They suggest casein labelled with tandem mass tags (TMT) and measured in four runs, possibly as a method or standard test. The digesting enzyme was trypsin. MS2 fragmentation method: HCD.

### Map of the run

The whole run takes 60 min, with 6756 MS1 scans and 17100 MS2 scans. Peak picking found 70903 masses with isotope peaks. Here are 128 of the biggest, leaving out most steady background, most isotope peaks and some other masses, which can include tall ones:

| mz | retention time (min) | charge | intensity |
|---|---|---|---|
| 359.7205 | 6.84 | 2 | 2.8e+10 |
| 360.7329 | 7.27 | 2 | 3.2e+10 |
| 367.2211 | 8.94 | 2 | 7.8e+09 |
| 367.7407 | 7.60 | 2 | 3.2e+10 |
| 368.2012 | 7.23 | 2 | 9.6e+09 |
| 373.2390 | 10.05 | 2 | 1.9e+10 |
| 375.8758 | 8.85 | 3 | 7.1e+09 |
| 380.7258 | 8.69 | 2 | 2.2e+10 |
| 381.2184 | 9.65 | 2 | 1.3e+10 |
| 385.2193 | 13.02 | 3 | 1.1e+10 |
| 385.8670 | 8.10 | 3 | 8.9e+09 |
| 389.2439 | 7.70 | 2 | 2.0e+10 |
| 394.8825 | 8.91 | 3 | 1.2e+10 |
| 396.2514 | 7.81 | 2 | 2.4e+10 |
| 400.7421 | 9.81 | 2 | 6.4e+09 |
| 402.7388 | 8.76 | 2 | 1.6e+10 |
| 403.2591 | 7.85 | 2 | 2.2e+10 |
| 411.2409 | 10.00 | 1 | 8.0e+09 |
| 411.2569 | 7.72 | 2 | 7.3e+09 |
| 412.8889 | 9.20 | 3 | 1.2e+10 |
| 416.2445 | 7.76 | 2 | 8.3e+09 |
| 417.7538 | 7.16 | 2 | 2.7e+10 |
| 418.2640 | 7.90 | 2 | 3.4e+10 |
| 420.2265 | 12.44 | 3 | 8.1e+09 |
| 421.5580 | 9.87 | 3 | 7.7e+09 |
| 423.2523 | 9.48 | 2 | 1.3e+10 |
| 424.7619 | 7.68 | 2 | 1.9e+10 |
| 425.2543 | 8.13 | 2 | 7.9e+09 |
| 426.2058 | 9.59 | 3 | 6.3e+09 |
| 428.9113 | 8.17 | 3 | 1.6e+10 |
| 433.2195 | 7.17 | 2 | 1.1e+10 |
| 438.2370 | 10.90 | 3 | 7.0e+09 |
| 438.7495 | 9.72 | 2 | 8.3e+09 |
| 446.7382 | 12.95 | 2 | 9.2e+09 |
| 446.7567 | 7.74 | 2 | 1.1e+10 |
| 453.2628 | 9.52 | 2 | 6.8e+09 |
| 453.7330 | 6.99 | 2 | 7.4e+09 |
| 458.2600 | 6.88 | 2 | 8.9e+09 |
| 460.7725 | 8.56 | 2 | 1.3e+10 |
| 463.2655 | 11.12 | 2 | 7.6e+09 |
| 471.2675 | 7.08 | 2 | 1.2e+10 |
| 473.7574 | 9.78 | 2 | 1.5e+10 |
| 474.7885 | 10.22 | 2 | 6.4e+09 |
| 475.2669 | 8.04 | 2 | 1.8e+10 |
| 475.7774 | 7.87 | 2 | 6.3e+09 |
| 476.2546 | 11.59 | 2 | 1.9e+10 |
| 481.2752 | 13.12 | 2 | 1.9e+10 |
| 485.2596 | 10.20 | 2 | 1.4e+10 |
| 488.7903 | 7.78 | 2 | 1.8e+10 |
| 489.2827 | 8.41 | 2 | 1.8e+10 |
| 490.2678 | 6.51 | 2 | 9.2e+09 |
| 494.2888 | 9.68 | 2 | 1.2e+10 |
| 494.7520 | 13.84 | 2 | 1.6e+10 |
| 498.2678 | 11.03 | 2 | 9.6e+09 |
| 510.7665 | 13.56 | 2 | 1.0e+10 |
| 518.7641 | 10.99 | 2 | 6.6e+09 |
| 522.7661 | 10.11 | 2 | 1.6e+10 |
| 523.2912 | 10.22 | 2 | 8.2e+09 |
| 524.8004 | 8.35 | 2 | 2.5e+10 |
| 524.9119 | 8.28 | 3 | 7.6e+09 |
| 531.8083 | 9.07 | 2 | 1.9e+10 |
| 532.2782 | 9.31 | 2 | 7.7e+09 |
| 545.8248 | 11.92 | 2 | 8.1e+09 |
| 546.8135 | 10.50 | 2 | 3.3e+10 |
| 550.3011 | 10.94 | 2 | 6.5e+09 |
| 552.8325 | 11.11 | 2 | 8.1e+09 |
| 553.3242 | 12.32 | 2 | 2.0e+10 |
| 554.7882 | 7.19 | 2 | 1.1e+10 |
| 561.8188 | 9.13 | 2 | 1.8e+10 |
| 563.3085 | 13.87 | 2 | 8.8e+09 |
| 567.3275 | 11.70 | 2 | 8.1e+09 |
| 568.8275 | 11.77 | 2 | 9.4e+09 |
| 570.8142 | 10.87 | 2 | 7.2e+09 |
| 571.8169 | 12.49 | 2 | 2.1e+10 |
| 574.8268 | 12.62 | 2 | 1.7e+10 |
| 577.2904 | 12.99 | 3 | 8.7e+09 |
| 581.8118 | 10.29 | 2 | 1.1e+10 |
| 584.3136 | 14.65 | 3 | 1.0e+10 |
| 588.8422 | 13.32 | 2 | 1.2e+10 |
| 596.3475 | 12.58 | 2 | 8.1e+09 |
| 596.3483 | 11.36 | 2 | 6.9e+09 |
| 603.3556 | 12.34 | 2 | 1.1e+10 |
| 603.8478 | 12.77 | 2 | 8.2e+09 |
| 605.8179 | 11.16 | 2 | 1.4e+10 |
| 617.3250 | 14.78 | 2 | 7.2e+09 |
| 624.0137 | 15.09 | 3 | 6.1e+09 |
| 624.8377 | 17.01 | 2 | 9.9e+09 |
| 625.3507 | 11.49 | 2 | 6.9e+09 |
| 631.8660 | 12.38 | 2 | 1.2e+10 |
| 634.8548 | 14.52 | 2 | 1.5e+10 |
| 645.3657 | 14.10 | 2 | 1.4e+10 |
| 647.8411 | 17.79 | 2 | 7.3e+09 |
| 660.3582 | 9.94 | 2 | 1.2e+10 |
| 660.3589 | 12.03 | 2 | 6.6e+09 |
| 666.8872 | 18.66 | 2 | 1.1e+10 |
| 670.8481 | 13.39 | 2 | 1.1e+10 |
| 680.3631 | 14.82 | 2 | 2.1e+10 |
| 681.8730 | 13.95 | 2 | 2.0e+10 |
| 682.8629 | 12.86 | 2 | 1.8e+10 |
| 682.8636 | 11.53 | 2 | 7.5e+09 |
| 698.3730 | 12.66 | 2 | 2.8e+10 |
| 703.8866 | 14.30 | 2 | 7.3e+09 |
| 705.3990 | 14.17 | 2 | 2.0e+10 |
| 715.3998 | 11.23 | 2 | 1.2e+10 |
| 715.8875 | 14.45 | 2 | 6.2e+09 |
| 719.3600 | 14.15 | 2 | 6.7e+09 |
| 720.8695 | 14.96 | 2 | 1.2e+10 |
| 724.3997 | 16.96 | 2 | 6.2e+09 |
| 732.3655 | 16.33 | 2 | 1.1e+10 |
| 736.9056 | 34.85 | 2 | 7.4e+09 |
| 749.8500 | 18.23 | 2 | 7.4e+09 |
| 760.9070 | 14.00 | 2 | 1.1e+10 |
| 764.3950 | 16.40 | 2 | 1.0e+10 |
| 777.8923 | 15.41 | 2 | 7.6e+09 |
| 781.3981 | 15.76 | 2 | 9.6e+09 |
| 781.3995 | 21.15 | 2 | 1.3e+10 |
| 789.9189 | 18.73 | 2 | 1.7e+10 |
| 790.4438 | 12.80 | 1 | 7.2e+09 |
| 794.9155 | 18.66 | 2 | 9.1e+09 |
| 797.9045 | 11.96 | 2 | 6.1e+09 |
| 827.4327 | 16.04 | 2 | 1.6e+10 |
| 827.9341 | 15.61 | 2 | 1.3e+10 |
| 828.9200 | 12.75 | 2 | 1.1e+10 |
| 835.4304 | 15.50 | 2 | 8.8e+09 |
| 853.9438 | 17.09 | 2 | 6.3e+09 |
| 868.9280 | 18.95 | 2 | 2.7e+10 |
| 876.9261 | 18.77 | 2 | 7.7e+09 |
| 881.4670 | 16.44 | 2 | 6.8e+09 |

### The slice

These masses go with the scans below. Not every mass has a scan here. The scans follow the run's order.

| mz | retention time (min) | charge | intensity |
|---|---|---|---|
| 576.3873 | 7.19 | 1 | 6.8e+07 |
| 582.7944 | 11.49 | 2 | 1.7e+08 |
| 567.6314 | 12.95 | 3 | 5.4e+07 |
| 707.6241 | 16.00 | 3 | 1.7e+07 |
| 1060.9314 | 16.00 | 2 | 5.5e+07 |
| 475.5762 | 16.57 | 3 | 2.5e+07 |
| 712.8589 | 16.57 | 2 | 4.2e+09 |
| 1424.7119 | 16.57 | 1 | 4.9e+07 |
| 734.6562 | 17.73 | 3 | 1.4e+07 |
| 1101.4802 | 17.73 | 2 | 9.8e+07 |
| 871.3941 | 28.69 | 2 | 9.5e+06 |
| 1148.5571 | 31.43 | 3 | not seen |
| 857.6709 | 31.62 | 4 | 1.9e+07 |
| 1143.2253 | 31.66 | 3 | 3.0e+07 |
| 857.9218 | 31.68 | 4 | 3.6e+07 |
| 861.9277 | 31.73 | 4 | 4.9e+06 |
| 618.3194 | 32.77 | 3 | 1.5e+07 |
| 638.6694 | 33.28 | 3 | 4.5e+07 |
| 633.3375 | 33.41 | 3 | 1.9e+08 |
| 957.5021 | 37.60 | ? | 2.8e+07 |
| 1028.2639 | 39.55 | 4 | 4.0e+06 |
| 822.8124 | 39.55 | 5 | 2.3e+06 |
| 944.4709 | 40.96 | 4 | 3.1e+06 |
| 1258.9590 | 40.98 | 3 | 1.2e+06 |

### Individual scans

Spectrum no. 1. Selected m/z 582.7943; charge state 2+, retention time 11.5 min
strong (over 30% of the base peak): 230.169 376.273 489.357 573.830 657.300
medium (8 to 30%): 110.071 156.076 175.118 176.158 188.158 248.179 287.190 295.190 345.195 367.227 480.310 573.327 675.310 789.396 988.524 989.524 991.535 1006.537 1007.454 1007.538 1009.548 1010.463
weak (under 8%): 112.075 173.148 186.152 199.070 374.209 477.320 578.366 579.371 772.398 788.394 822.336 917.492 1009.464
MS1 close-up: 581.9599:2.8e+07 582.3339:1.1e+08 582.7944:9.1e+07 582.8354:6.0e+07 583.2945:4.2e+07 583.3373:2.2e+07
Peptide: (tmt)-IEENGSMR, 90%
Peaks accounted for: 175.118 = y1, 230.169 = tag ion, 772.398 = b5, 822.336 = y7

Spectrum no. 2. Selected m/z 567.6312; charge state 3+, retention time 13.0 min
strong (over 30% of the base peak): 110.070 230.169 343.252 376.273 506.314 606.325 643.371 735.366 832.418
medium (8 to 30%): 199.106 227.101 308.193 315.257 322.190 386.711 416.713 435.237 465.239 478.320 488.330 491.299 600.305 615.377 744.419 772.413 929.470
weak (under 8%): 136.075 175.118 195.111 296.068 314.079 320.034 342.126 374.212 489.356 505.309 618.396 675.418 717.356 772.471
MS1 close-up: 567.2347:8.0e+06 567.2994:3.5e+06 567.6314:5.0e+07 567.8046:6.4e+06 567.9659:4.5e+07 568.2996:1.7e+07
Peptide: (tmt)-LYHEPPEDDK(tmt), 99%
Peaks accounted for: 110.070 = immonium H, 136.075 = immonium Y, 195.111 = internal PP, 199.106 = internal EP-CO, 227.101 = internal EP, 230.169 = tag ion, 315.257 = a1, 322.190 = b3++, 342.126 = internal PED, 343.252 = b1, 376.273 = y1, 386.711 = b4++, 416.713 = y5++, 435.237 = b5++, 465.239 = y6++, 478.320 = a2, 491.299 = y2, 506.314 = b2, 606.325 = y3, 615.377 = a3, 643.371 = b3, 717.356 = y4-H2O, 735.366 = y4, 744.419 = a4, 772.413 = b4, 832.418 = y5, 929.470 = y6

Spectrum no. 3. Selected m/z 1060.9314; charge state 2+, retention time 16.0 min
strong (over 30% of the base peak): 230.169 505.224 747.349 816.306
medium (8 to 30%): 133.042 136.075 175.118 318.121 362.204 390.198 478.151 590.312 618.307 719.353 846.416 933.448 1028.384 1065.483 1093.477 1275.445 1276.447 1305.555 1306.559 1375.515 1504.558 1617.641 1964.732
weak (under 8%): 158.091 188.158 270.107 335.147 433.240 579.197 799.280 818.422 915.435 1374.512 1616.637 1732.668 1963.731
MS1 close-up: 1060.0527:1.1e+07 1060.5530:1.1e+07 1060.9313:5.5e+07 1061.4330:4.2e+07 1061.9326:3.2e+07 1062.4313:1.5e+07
Peptide: (tmt)-C(cam)DLEVSC(cam)PDGYTC(cam)C(cam)R, 99%
Peaks accounted for: 133.042 = immonium C(cam), 136.075 = immonium Y, 158.091 = y1-NH3, 175.118 = y1, 230.169 = tag ion, 270.107 = internal PDG, 318.121 = y2-NH3, 335.147 = y2, 362.204 = a1, 390.198 = b1, 478.151 = y3-NH3, 505.224 = b2, 579.197 = y4-NH3, 590.312 = a3, 618.307 = b3, 719.353 = a4, 747.349 = b4, 799.280 = y6-NH3, 816.306 = y6, 818.422 = a5, 846.416 = b5, 915.435 = b6-H2O, 933.448 = b6, 1028.384 = y8, 1065.483 = a7, 1093.477 = b7, 1275.445 = y10, 1276.447 = y10 isotope, 1305.555 = b9, 1306.559 = b9 isotope, 1374.512 = y11, 1616.637 = y13

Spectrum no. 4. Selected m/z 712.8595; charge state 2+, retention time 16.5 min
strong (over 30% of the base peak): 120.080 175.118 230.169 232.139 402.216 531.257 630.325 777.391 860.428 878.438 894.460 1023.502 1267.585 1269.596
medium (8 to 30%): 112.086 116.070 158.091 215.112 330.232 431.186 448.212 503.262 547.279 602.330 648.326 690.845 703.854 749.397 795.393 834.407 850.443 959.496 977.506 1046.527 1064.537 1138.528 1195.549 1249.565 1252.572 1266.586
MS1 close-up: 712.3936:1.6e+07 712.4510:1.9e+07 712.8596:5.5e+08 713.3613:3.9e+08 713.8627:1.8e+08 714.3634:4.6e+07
Peptide: (tmt)-GDEVFTVSEGR, 99%
Peaks accounted for: 112.086 = immonium R-NH3, 120.080 = immonium F, 158.091 = y1-NH3, 175.118 = y1, 215.112 = y2-NH3, 230.169 = tag ion, 232.139 = y2, 402.216 = b2, 431.186 = y4-NH3, 448.212 = y4, 503.262 = a3, 531.257 = b3, 547.279 = y5, 602.330 = a4, 630.325 = b4, 648.326 = y6, 703.854 = precursor-H2O++, 749.397 = a5, 777.391 = b5, 795.393 = y7, 850.443 = a6, 860.428 = b6-H2O, 878.438 = b6, 894.460 = y8, 959.496 = b7-H2O, 977.506 = b7, 1023.502 = y9, 1046.527 = b8-H2O, 1064.537 = b8, 1138.528 = y10

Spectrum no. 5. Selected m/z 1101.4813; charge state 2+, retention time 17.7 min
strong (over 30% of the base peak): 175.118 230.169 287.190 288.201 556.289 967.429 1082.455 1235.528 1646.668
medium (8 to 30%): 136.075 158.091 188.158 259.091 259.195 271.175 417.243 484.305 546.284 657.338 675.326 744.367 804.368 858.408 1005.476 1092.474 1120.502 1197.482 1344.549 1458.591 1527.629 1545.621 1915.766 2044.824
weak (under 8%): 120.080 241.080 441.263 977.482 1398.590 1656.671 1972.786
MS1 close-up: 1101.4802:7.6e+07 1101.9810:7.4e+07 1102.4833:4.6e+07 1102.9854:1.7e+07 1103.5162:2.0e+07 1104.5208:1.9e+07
Peptide: (tmt)-GPGDTSNFDDYEEEEIR, 99%
Peaks accounted for: 120.080 = immonium F, 136.075 = immonium Y, 158.091 = y1-NH3, 175.118 = y1, 230.169 = tag ion, 241.080 = internal EE-H2O, 259.091 = internal EE, 259.195 = a1, 271.175 = y2-NH3, 287.190 = b1, 288.201 = y2, 417.243 = y3, 441.263 = b3, 546.284 = y4, 556.289 = b4, 657.338 = b5, 675.326 = y5, 744.367 = b6, 804.368 = y6, 858.408 = b7, 967.429 = y7, 977.482 = a8, 1005.476 = b8, 1082.455 = y8, 1092.474 = precursor-H2O++, 1120.502 = b9, 1197.482 = y9, 1235.528 = b10, 1344.549 = y10, 1398.590 = b11, 1458.591 = y11, 1527.629 = b12, 1545.621 = y12, 1646.668 = y13, 1656.671 = b13, 1915.766 = y16

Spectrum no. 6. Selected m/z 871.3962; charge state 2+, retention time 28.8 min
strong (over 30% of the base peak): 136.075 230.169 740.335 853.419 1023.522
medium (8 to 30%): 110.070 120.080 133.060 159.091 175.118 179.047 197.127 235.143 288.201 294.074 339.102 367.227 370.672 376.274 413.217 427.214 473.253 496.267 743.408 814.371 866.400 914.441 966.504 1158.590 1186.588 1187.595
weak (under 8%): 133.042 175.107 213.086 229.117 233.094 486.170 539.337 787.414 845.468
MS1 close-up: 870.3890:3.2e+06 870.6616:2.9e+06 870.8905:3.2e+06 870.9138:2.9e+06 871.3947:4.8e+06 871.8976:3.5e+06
Peptide: (tmt)-HEEDLLGYYVDC(cam), 99%
Peaks accounted for: 110.070 = immonium H, 133.042 = immonium C(cam), 136.075 = immonium Y, 179.047 = y1, 229.117 = internal DL, 230.169 = tag ion, 294.074 = y2, 367.227 = b1, 496.267 = b2, 740.335 = b4, 853.419 = b5, 966.504 = b6, 1023.522 = b7, 1158.590 = a8, 1186.588 = b8, 1187.595 = b8 isotope

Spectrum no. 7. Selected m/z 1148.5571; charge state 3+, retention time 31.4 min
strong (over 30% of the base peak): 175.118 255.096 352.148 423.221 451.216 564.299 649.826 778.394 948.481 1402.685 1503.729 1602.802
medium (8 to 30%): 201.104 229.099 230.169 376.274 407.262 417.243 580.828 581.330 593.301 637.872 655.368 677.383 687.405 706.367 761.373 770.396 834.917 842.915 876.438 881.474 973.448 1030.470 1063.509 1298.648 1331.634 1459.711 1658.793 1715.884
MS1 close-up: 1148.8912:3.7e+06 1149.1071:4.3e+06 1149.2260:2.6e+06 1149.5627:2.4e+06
Peptide: (tmt)-RPGDTAVQEDLQETPM(ox)VTSLGPDTQDLER, 90%
Peaks accounted for: 175.118 = y1, 230.169 = tag ion, 417.243 = y3, 649.826 = b10++, 655.368 = b4, 706.367 = b11++, 761.373 = y6, 770.396 = b12++, 834.917 = b13++, 876.438 = b14-H2O++, 973.448 = y8, 1030.470 = y9, 1298.648 = b10, 1331.634 = y12

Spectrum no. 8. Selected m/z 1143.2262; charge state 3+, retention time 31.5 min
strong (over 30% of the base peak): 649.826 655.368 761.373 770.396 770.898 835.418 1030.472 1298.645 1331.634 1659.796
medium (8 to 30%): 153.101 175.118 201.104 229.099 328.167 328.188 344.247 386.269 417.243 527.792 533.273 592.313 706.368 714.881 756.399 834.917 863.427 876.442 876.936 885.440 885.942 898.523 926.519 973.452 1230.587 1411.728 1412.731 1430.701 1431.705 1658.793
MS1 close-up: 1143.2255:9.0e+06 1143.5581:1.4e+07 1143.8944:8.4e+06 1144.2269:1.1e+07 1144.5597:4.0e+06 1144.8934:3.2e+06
Relative to scan 7, this peptide measures about 15.99 Da lighter. Recurring here: scan 7's b12++, b13++, y1, y3, y6, y8, y9 and y12.
Peptide: (tmt)-RPGDTAVQEDLQETPMVTSLGPDTQDLER, 99%
Peaks accounted for: 175.118 = y1, 201.104 = internal PM-CO, 229.099 = internal PM, 328.167 = internal PMV, 328.188 = b4++, 386.269 = b1, 417.243 = y3, 527.792 = b8++, 592.313 = b9++, 649.826 = b10++, 655.368 = b4, 706.368 = b11++, 761.373 = y6, 770.396 = b12++, 770.898 = b12++ isotope, 834.917 = b13++, 835.418 = b13++ isotope, 876.442 = b14-H2O++, 876.936 = b14-NH3++, 885.440 = b14++, 885.942 = b14++ isotope, 898.523 = a7, 926.519 = b7, 973.452 = y8, 1030.472 = y9, 1230.587 = y11, 1298.645 = b10, 1331.634 = y12, 1411.728 = b11, 1412.731 = b11 isotope, 1430.701 = y13, 1431.705 = y13 isotope, 1658.793 = y15, 1659.796 = y15 isotope

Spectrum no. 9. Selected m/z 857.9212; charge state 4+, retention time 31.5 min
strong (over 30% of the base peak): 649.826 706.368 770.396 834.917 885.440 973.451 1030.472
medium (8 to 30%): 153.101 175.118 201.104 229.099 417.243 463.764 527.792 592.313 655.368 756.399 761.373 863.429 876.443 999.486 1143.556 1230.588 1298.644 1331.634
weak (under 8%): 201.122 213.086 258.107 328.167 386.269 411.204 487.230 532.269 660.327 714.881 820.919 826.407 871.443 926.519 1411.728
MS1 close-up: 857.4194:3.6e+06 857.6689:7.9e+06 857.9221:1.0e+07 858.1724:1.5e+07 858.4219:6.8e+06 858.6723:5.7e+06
Peptide: (tmt)-RPGDTAVQEDLQETPMVTSLGPDTQDLER with an M+1 precursor, 99%
Peaks accounted for: 175.118 = y1, 201.104 = internal PM-CO, 201.122 = internal VT, 213.086 = internal PD, 229.099 = internal PM, 258.107 = internal QE, 328.167 = internal PMV, 386.269 = b1, 417.243 = y3, 463.764 = b7++, 487.230 = y8++, 527.792 = b8++, 532.269 = y4, 592.313 = b9++, 649.826 = b10++, 655.368 = b4, 660.327 = y5, 706.368 = b11++, 761.373 = y6, 770.396 = b12++, 826.407 = b13-NH3++, 834.917 = b13++, 876.443 = b14-H2O++, 885.440 = b14++, 926.519 = b7, 973.451 = y8, 999.486 = b16++, 1030.472 = y9, 1143.556 = y10, 1230.588 = y11, 1298.644 = b10, 1331.634 = y12, 1411.728 = b11

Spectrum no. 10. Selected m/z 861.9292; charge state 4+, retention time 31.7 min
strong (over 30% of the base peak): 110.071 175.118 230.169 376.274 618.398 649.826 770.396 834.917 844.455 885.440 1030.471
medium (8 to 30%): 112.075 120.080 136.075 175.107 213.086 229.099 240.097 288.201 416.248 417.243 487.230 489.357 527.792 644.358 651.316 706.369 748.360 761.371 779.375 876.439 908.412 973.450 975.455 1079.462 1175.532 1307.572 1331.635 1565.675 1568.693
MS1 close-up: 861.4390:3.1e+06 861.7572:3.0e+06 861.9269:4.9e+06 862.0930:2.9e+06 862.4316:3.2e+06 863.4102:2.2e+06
Peptide: (tmt)-RPGDTAVQEDLQETPM(ox)VTSLGPDTQDLER with an M+1 precursor, 65% / (tmt)-RPGDTAVQEDLQETP(ox)MVTSLGPDTQDLER with an M+1 precursor, 20%
Peaks accounted for (best match): 175.118 = y1, 213.086 = internal PD, 230.169 = tag ion, 417.243 = y3, 487.230 = y8++, 527.792 = b8++, 649.826 = b10++, 706.369 = b11++, 761.371 = y6, 770.396 = b12++, 834.917 = b13++, 876.439 = b14-H2O++, 885.440 = b14++, 973.450 = y8, 1030.471 = y9, 1331.635 = y12

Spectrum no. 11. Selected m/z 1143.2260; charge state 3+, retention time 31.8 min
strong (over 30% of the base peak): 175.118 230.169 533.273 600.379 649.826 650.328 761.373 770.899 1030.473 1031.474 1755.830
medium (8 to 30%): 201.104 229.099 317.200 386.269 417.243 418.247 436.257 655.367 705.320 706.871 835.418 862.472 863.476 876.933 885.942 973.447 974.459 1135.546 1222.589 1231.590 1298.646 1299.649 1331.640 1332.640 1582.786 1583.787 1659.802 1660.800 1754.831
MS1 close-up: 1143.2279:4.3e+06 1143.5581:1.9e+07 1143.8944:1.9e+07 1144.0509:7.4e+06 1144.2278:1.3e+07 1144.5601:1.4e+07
Same precursor as scan 8 and at about the same time. Recurring here: that scan's b10, b10++, y1, y3, y6, y8, y9 and y12.
Peptide: (tmt)-RPGDTAVQEDLQETPMVTSLGPDTQDLER, 90%
Peaks accounted for: 175.118 = y1, 230.169 = tag ion, 386.269 = b1, 417.243 = y3, 649.826 = b10++, 655.367 = b4, 761.373 = y6, 876.933 = b14-NH3++, 973.447 = y8, 1030.473 = y9, 1031.474 = y9 isotope, 1298.646 = b10, 1331.640 = y12

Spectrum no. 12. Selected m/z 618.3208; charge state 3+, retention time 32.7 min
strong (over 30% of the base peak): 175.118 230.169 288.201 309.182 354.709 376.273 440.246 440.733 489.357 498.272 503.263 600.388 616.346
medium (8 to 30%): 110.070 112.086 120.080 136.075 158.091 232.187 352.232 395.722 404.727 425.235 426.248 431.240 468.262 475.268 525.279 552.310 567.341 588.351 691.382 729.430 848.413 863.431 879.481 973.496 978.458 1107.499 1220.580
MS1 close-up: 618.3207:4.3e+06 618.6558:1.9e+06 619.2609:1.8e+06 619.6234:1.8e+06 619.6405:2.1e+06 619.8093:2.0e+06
Peptide: (tmt)-GQPEPDAAELAQELR, 90%
Peaks accounted for: 112.086 = immonium R-NH3, 158.091 = y1-NH3, 175.118 = y1, 230.169 = tag ion, 288.201 = y2, 616.346 = y5, 729.430 = y6, 978.458 = b8-NH3, 1107.499 = b9-NH3, 1220.580 = b10-NH3

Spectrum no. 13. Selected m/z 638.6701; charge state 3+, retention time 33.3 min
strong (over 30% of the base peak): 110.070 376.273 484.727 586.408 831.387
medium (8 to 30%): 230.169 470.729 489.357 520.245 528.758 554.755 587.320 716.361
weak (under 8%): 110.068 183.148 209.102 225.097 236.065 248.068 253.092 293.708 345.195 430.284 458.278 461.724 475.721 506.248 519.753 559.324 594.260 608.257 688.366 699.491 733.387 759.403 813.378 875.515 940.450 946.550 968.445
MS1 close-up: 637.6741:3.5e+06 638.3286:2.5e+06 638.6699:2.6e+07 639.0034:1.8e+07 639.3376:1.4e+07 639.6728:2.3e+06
Peptide: unidentified

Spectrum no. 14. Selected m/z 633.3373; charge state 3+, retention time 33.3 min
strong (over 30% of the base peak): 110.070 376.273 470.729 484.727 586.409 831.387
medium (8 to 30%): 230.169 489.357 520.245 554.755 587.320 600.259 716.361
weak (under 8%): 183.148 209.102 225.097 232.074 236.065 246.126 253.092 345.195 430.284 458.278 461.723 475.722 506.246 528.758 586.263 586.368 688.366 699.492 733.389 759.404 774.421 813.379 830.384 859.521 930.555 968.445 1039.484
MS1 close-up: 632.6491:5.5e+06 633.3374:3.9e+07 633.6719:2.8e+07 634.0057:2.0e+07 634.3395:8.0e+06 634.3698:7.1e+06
Peptide: (tmt)-DLEEDHAC(cam)IPIK(tmt), 99%
Peaks accounted for: 110.070 = immonium H, 209.102 = internal HA, 225.097 = internal DH-CO, 230.169 = tag ion, 232.074 = internal AC(cam), 253.092 = internal DH, 345.195 = b1, 376.273 = y1, 430.284 = a2, 458.278 = b2, 475.722 = b6-H2O++, 484.727 = b6++, 489.357 = y2, 520.245 = b7++, 586.409 = y3, 587.320 = b3, 600.259 = b8++, 688.366 = a4, 699.492 = y4, 716.361 = b4, 813.379 = b5-H2O, 831.387 = b5, 859.521 = y5, 930.555 = y6, 968.445 = b6, 1039.484 = b7

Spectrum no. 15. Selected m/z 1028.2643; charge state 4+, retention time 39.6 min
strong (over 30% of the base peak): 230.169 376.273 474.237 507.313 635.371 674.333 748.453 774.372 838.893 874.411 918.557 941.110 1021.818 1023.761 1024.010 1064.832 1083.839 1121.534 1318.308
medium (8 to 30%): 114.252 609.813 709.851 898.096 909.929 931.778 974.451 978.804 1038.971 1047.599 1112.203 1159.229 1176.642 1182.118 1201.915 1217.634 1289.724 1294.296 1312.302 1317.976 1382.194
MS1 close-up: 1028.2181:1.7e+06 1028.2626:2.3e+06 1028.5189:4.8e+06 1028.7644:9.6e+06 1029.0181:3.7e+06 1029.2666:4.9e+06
Peptide: (tmt)-EDEEK(tmt)EEAEEAAEEEK(tmt)EELEEGLLQMK(tmt), 99%
Peaks accounted for: 230.169 = tag ion, 376.273 = y1, 474.237 = b2, 507.313 = y2, 609.813 = b6++, 635.371 = y3, 674.333 = b7++, 709.851 = b8++, 748.453 = y4, 774.372 = b9++, 838.893 = b10++, 874.411 = b11++, 898.096 = b17+++, 909.929 = b12++, 918.557 = y6, 941.110 = b18+++, 974.451 = b13++, 978.804 = b19+++, 1021.818 = b20+++, 1023.761 = precursor-H2O++++, 1024.010 = precursor-NH3++++, 1038.971 = b14++, 1047.599 = y7, 1064.832 = b21+++, 1083.839 = b22+++, 1121.534 = b23+++, 1159.229 = b24+++, 1176.642 = y8, 1182.118 = y16++, 1201.915 = b25+++, 1217.634 = y17++, 1289.724 = y9, 1382.194 = y20++

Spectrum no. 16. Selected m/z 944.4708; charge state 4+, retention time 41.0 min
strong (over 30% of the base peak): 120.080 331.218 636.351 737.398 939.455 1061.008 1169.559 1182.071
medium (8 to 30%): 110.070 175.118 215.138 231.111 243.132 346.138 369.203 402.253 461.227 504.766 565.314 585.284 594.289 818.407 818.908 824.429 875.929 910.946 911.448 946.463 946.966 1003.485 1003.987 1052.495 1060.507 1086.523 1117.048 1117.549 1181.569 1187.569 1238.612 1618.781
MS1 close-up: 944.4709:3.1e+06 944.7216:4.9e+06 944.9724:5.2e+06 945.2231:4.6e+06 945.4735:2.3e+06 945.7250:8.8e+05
Peptide: (tmt)-ATYATSDFTLLELNNAANPAFNLFWAGWDRR, 99%
Peaks accounted for: 120.080 = immonium F, 175.118 = y1, 215.138 = internal TL, 243.132 = internal LE, 331.218 = y2, 402.253 = b2, 565.314 = b3, 636.351 = b4, 737.398 = b5, 818.407 = y13++, 818.908 = y13++ isotope, 824.429 = b6, 910.946 = y15++, 911.448 = y15++ isotope, 939.455 = b7, 946.463 = y7, 1003.485 = y17++, 1003.987 = y17++ isotope, 1060.507 = y18++, 1061.008 = y18++ isotope, 1086.523 = b8, 1117.048 = y19++, 1117.549 = y19++ isotope, 1169.559 = b9-H2O, 1181.569 = y20++, 1182.071 = y20++ isotope, 1187.569 = b9, 1618.781 = y13-NH3

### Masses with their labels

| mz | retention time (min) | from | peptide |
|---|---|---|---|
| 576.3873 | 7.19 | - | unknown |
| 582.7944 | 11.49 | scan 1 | (tmt)-IEENGSMR |
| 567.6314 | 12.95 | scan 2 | (tmt)-LYHEPPEDDK(tmt) |
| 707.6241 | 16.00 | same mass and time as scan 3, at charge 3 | (tmt)-C(cam)DLEVSC(cam)PDGYTC(cam)C(cam)R |
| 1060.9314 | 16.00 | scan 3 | (tmt)-C(cam)DLEVSC(cam)PDGYTC(cam)C(cam)R |
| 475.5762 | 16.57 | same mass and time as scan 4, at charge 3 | (tmt)-GDEVFTVSEGR |
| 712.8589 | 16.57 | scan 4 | (tmt)-GDEVFTVSEGR |
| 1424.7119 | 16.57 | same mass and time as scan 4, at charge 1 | (tmt)-GDEVFTVSEGR |
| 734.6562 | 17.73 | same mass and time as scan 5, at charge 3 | (tmt)-GPGDTSNFDDYEEEEIR |
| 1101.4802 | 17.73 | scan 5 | (tmt)-GPGDTSNFDDYEEEEIR |
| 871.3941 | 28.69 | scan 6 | (tmt)-HEEDLLGYYVDC(cam) |
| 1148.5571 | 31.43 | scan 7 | (tmt)-RPGDTAVQEDLQETPM(ox)VTSLGPDTQDLER |
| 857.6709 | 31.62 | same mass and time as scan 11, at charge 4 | (tmt)-RPGDTAVQEDLQETPMVTSLGPDTQDLER |
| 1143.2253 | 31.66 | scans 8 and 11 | (tmt)-RPGDTAVQEDLQETPMVTSLGPDTQDLER |
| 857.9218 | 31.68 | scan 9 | (tmt)-RPGDTAVQEDLQETPMVTSLGPDTQDLER with an M+1 precursor |
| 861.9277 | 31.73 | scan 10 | (tmt)-RPGDTAVQEDLQETPM(ox)VTSLGPDTQDLER with an M+1 precursor (site uncertain) |
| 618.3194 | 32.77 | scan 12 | (tmt)-GQPEPDAAELAQELR |
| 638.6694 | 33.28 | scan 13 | unknown |
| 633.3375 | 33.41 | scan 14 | (tmt)-DLEEDHAC(cam)IPIK(tmt) |
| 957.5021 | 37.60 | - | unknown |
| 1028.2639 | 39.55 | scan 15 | (tmt)-EDEEK(tmt)EEAEEAAEEEK(tmt)EELEEGLLQMK(tmt) |
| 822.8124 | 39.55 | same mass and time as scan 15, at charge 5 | (tmt)-EDEEK(tmt)EEAEEAAEEEK(tmt)EELEEGLLQMK(tmt) |
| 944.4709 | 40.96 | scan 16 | (tmt)-ATYATSDFTLLELNNAANPAFNLFWAGWDRR |
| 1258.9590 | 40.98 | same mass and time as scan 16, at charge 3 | (tmt)-ATYATSDFTLLELNNAANPAFNLFWAGWDRR |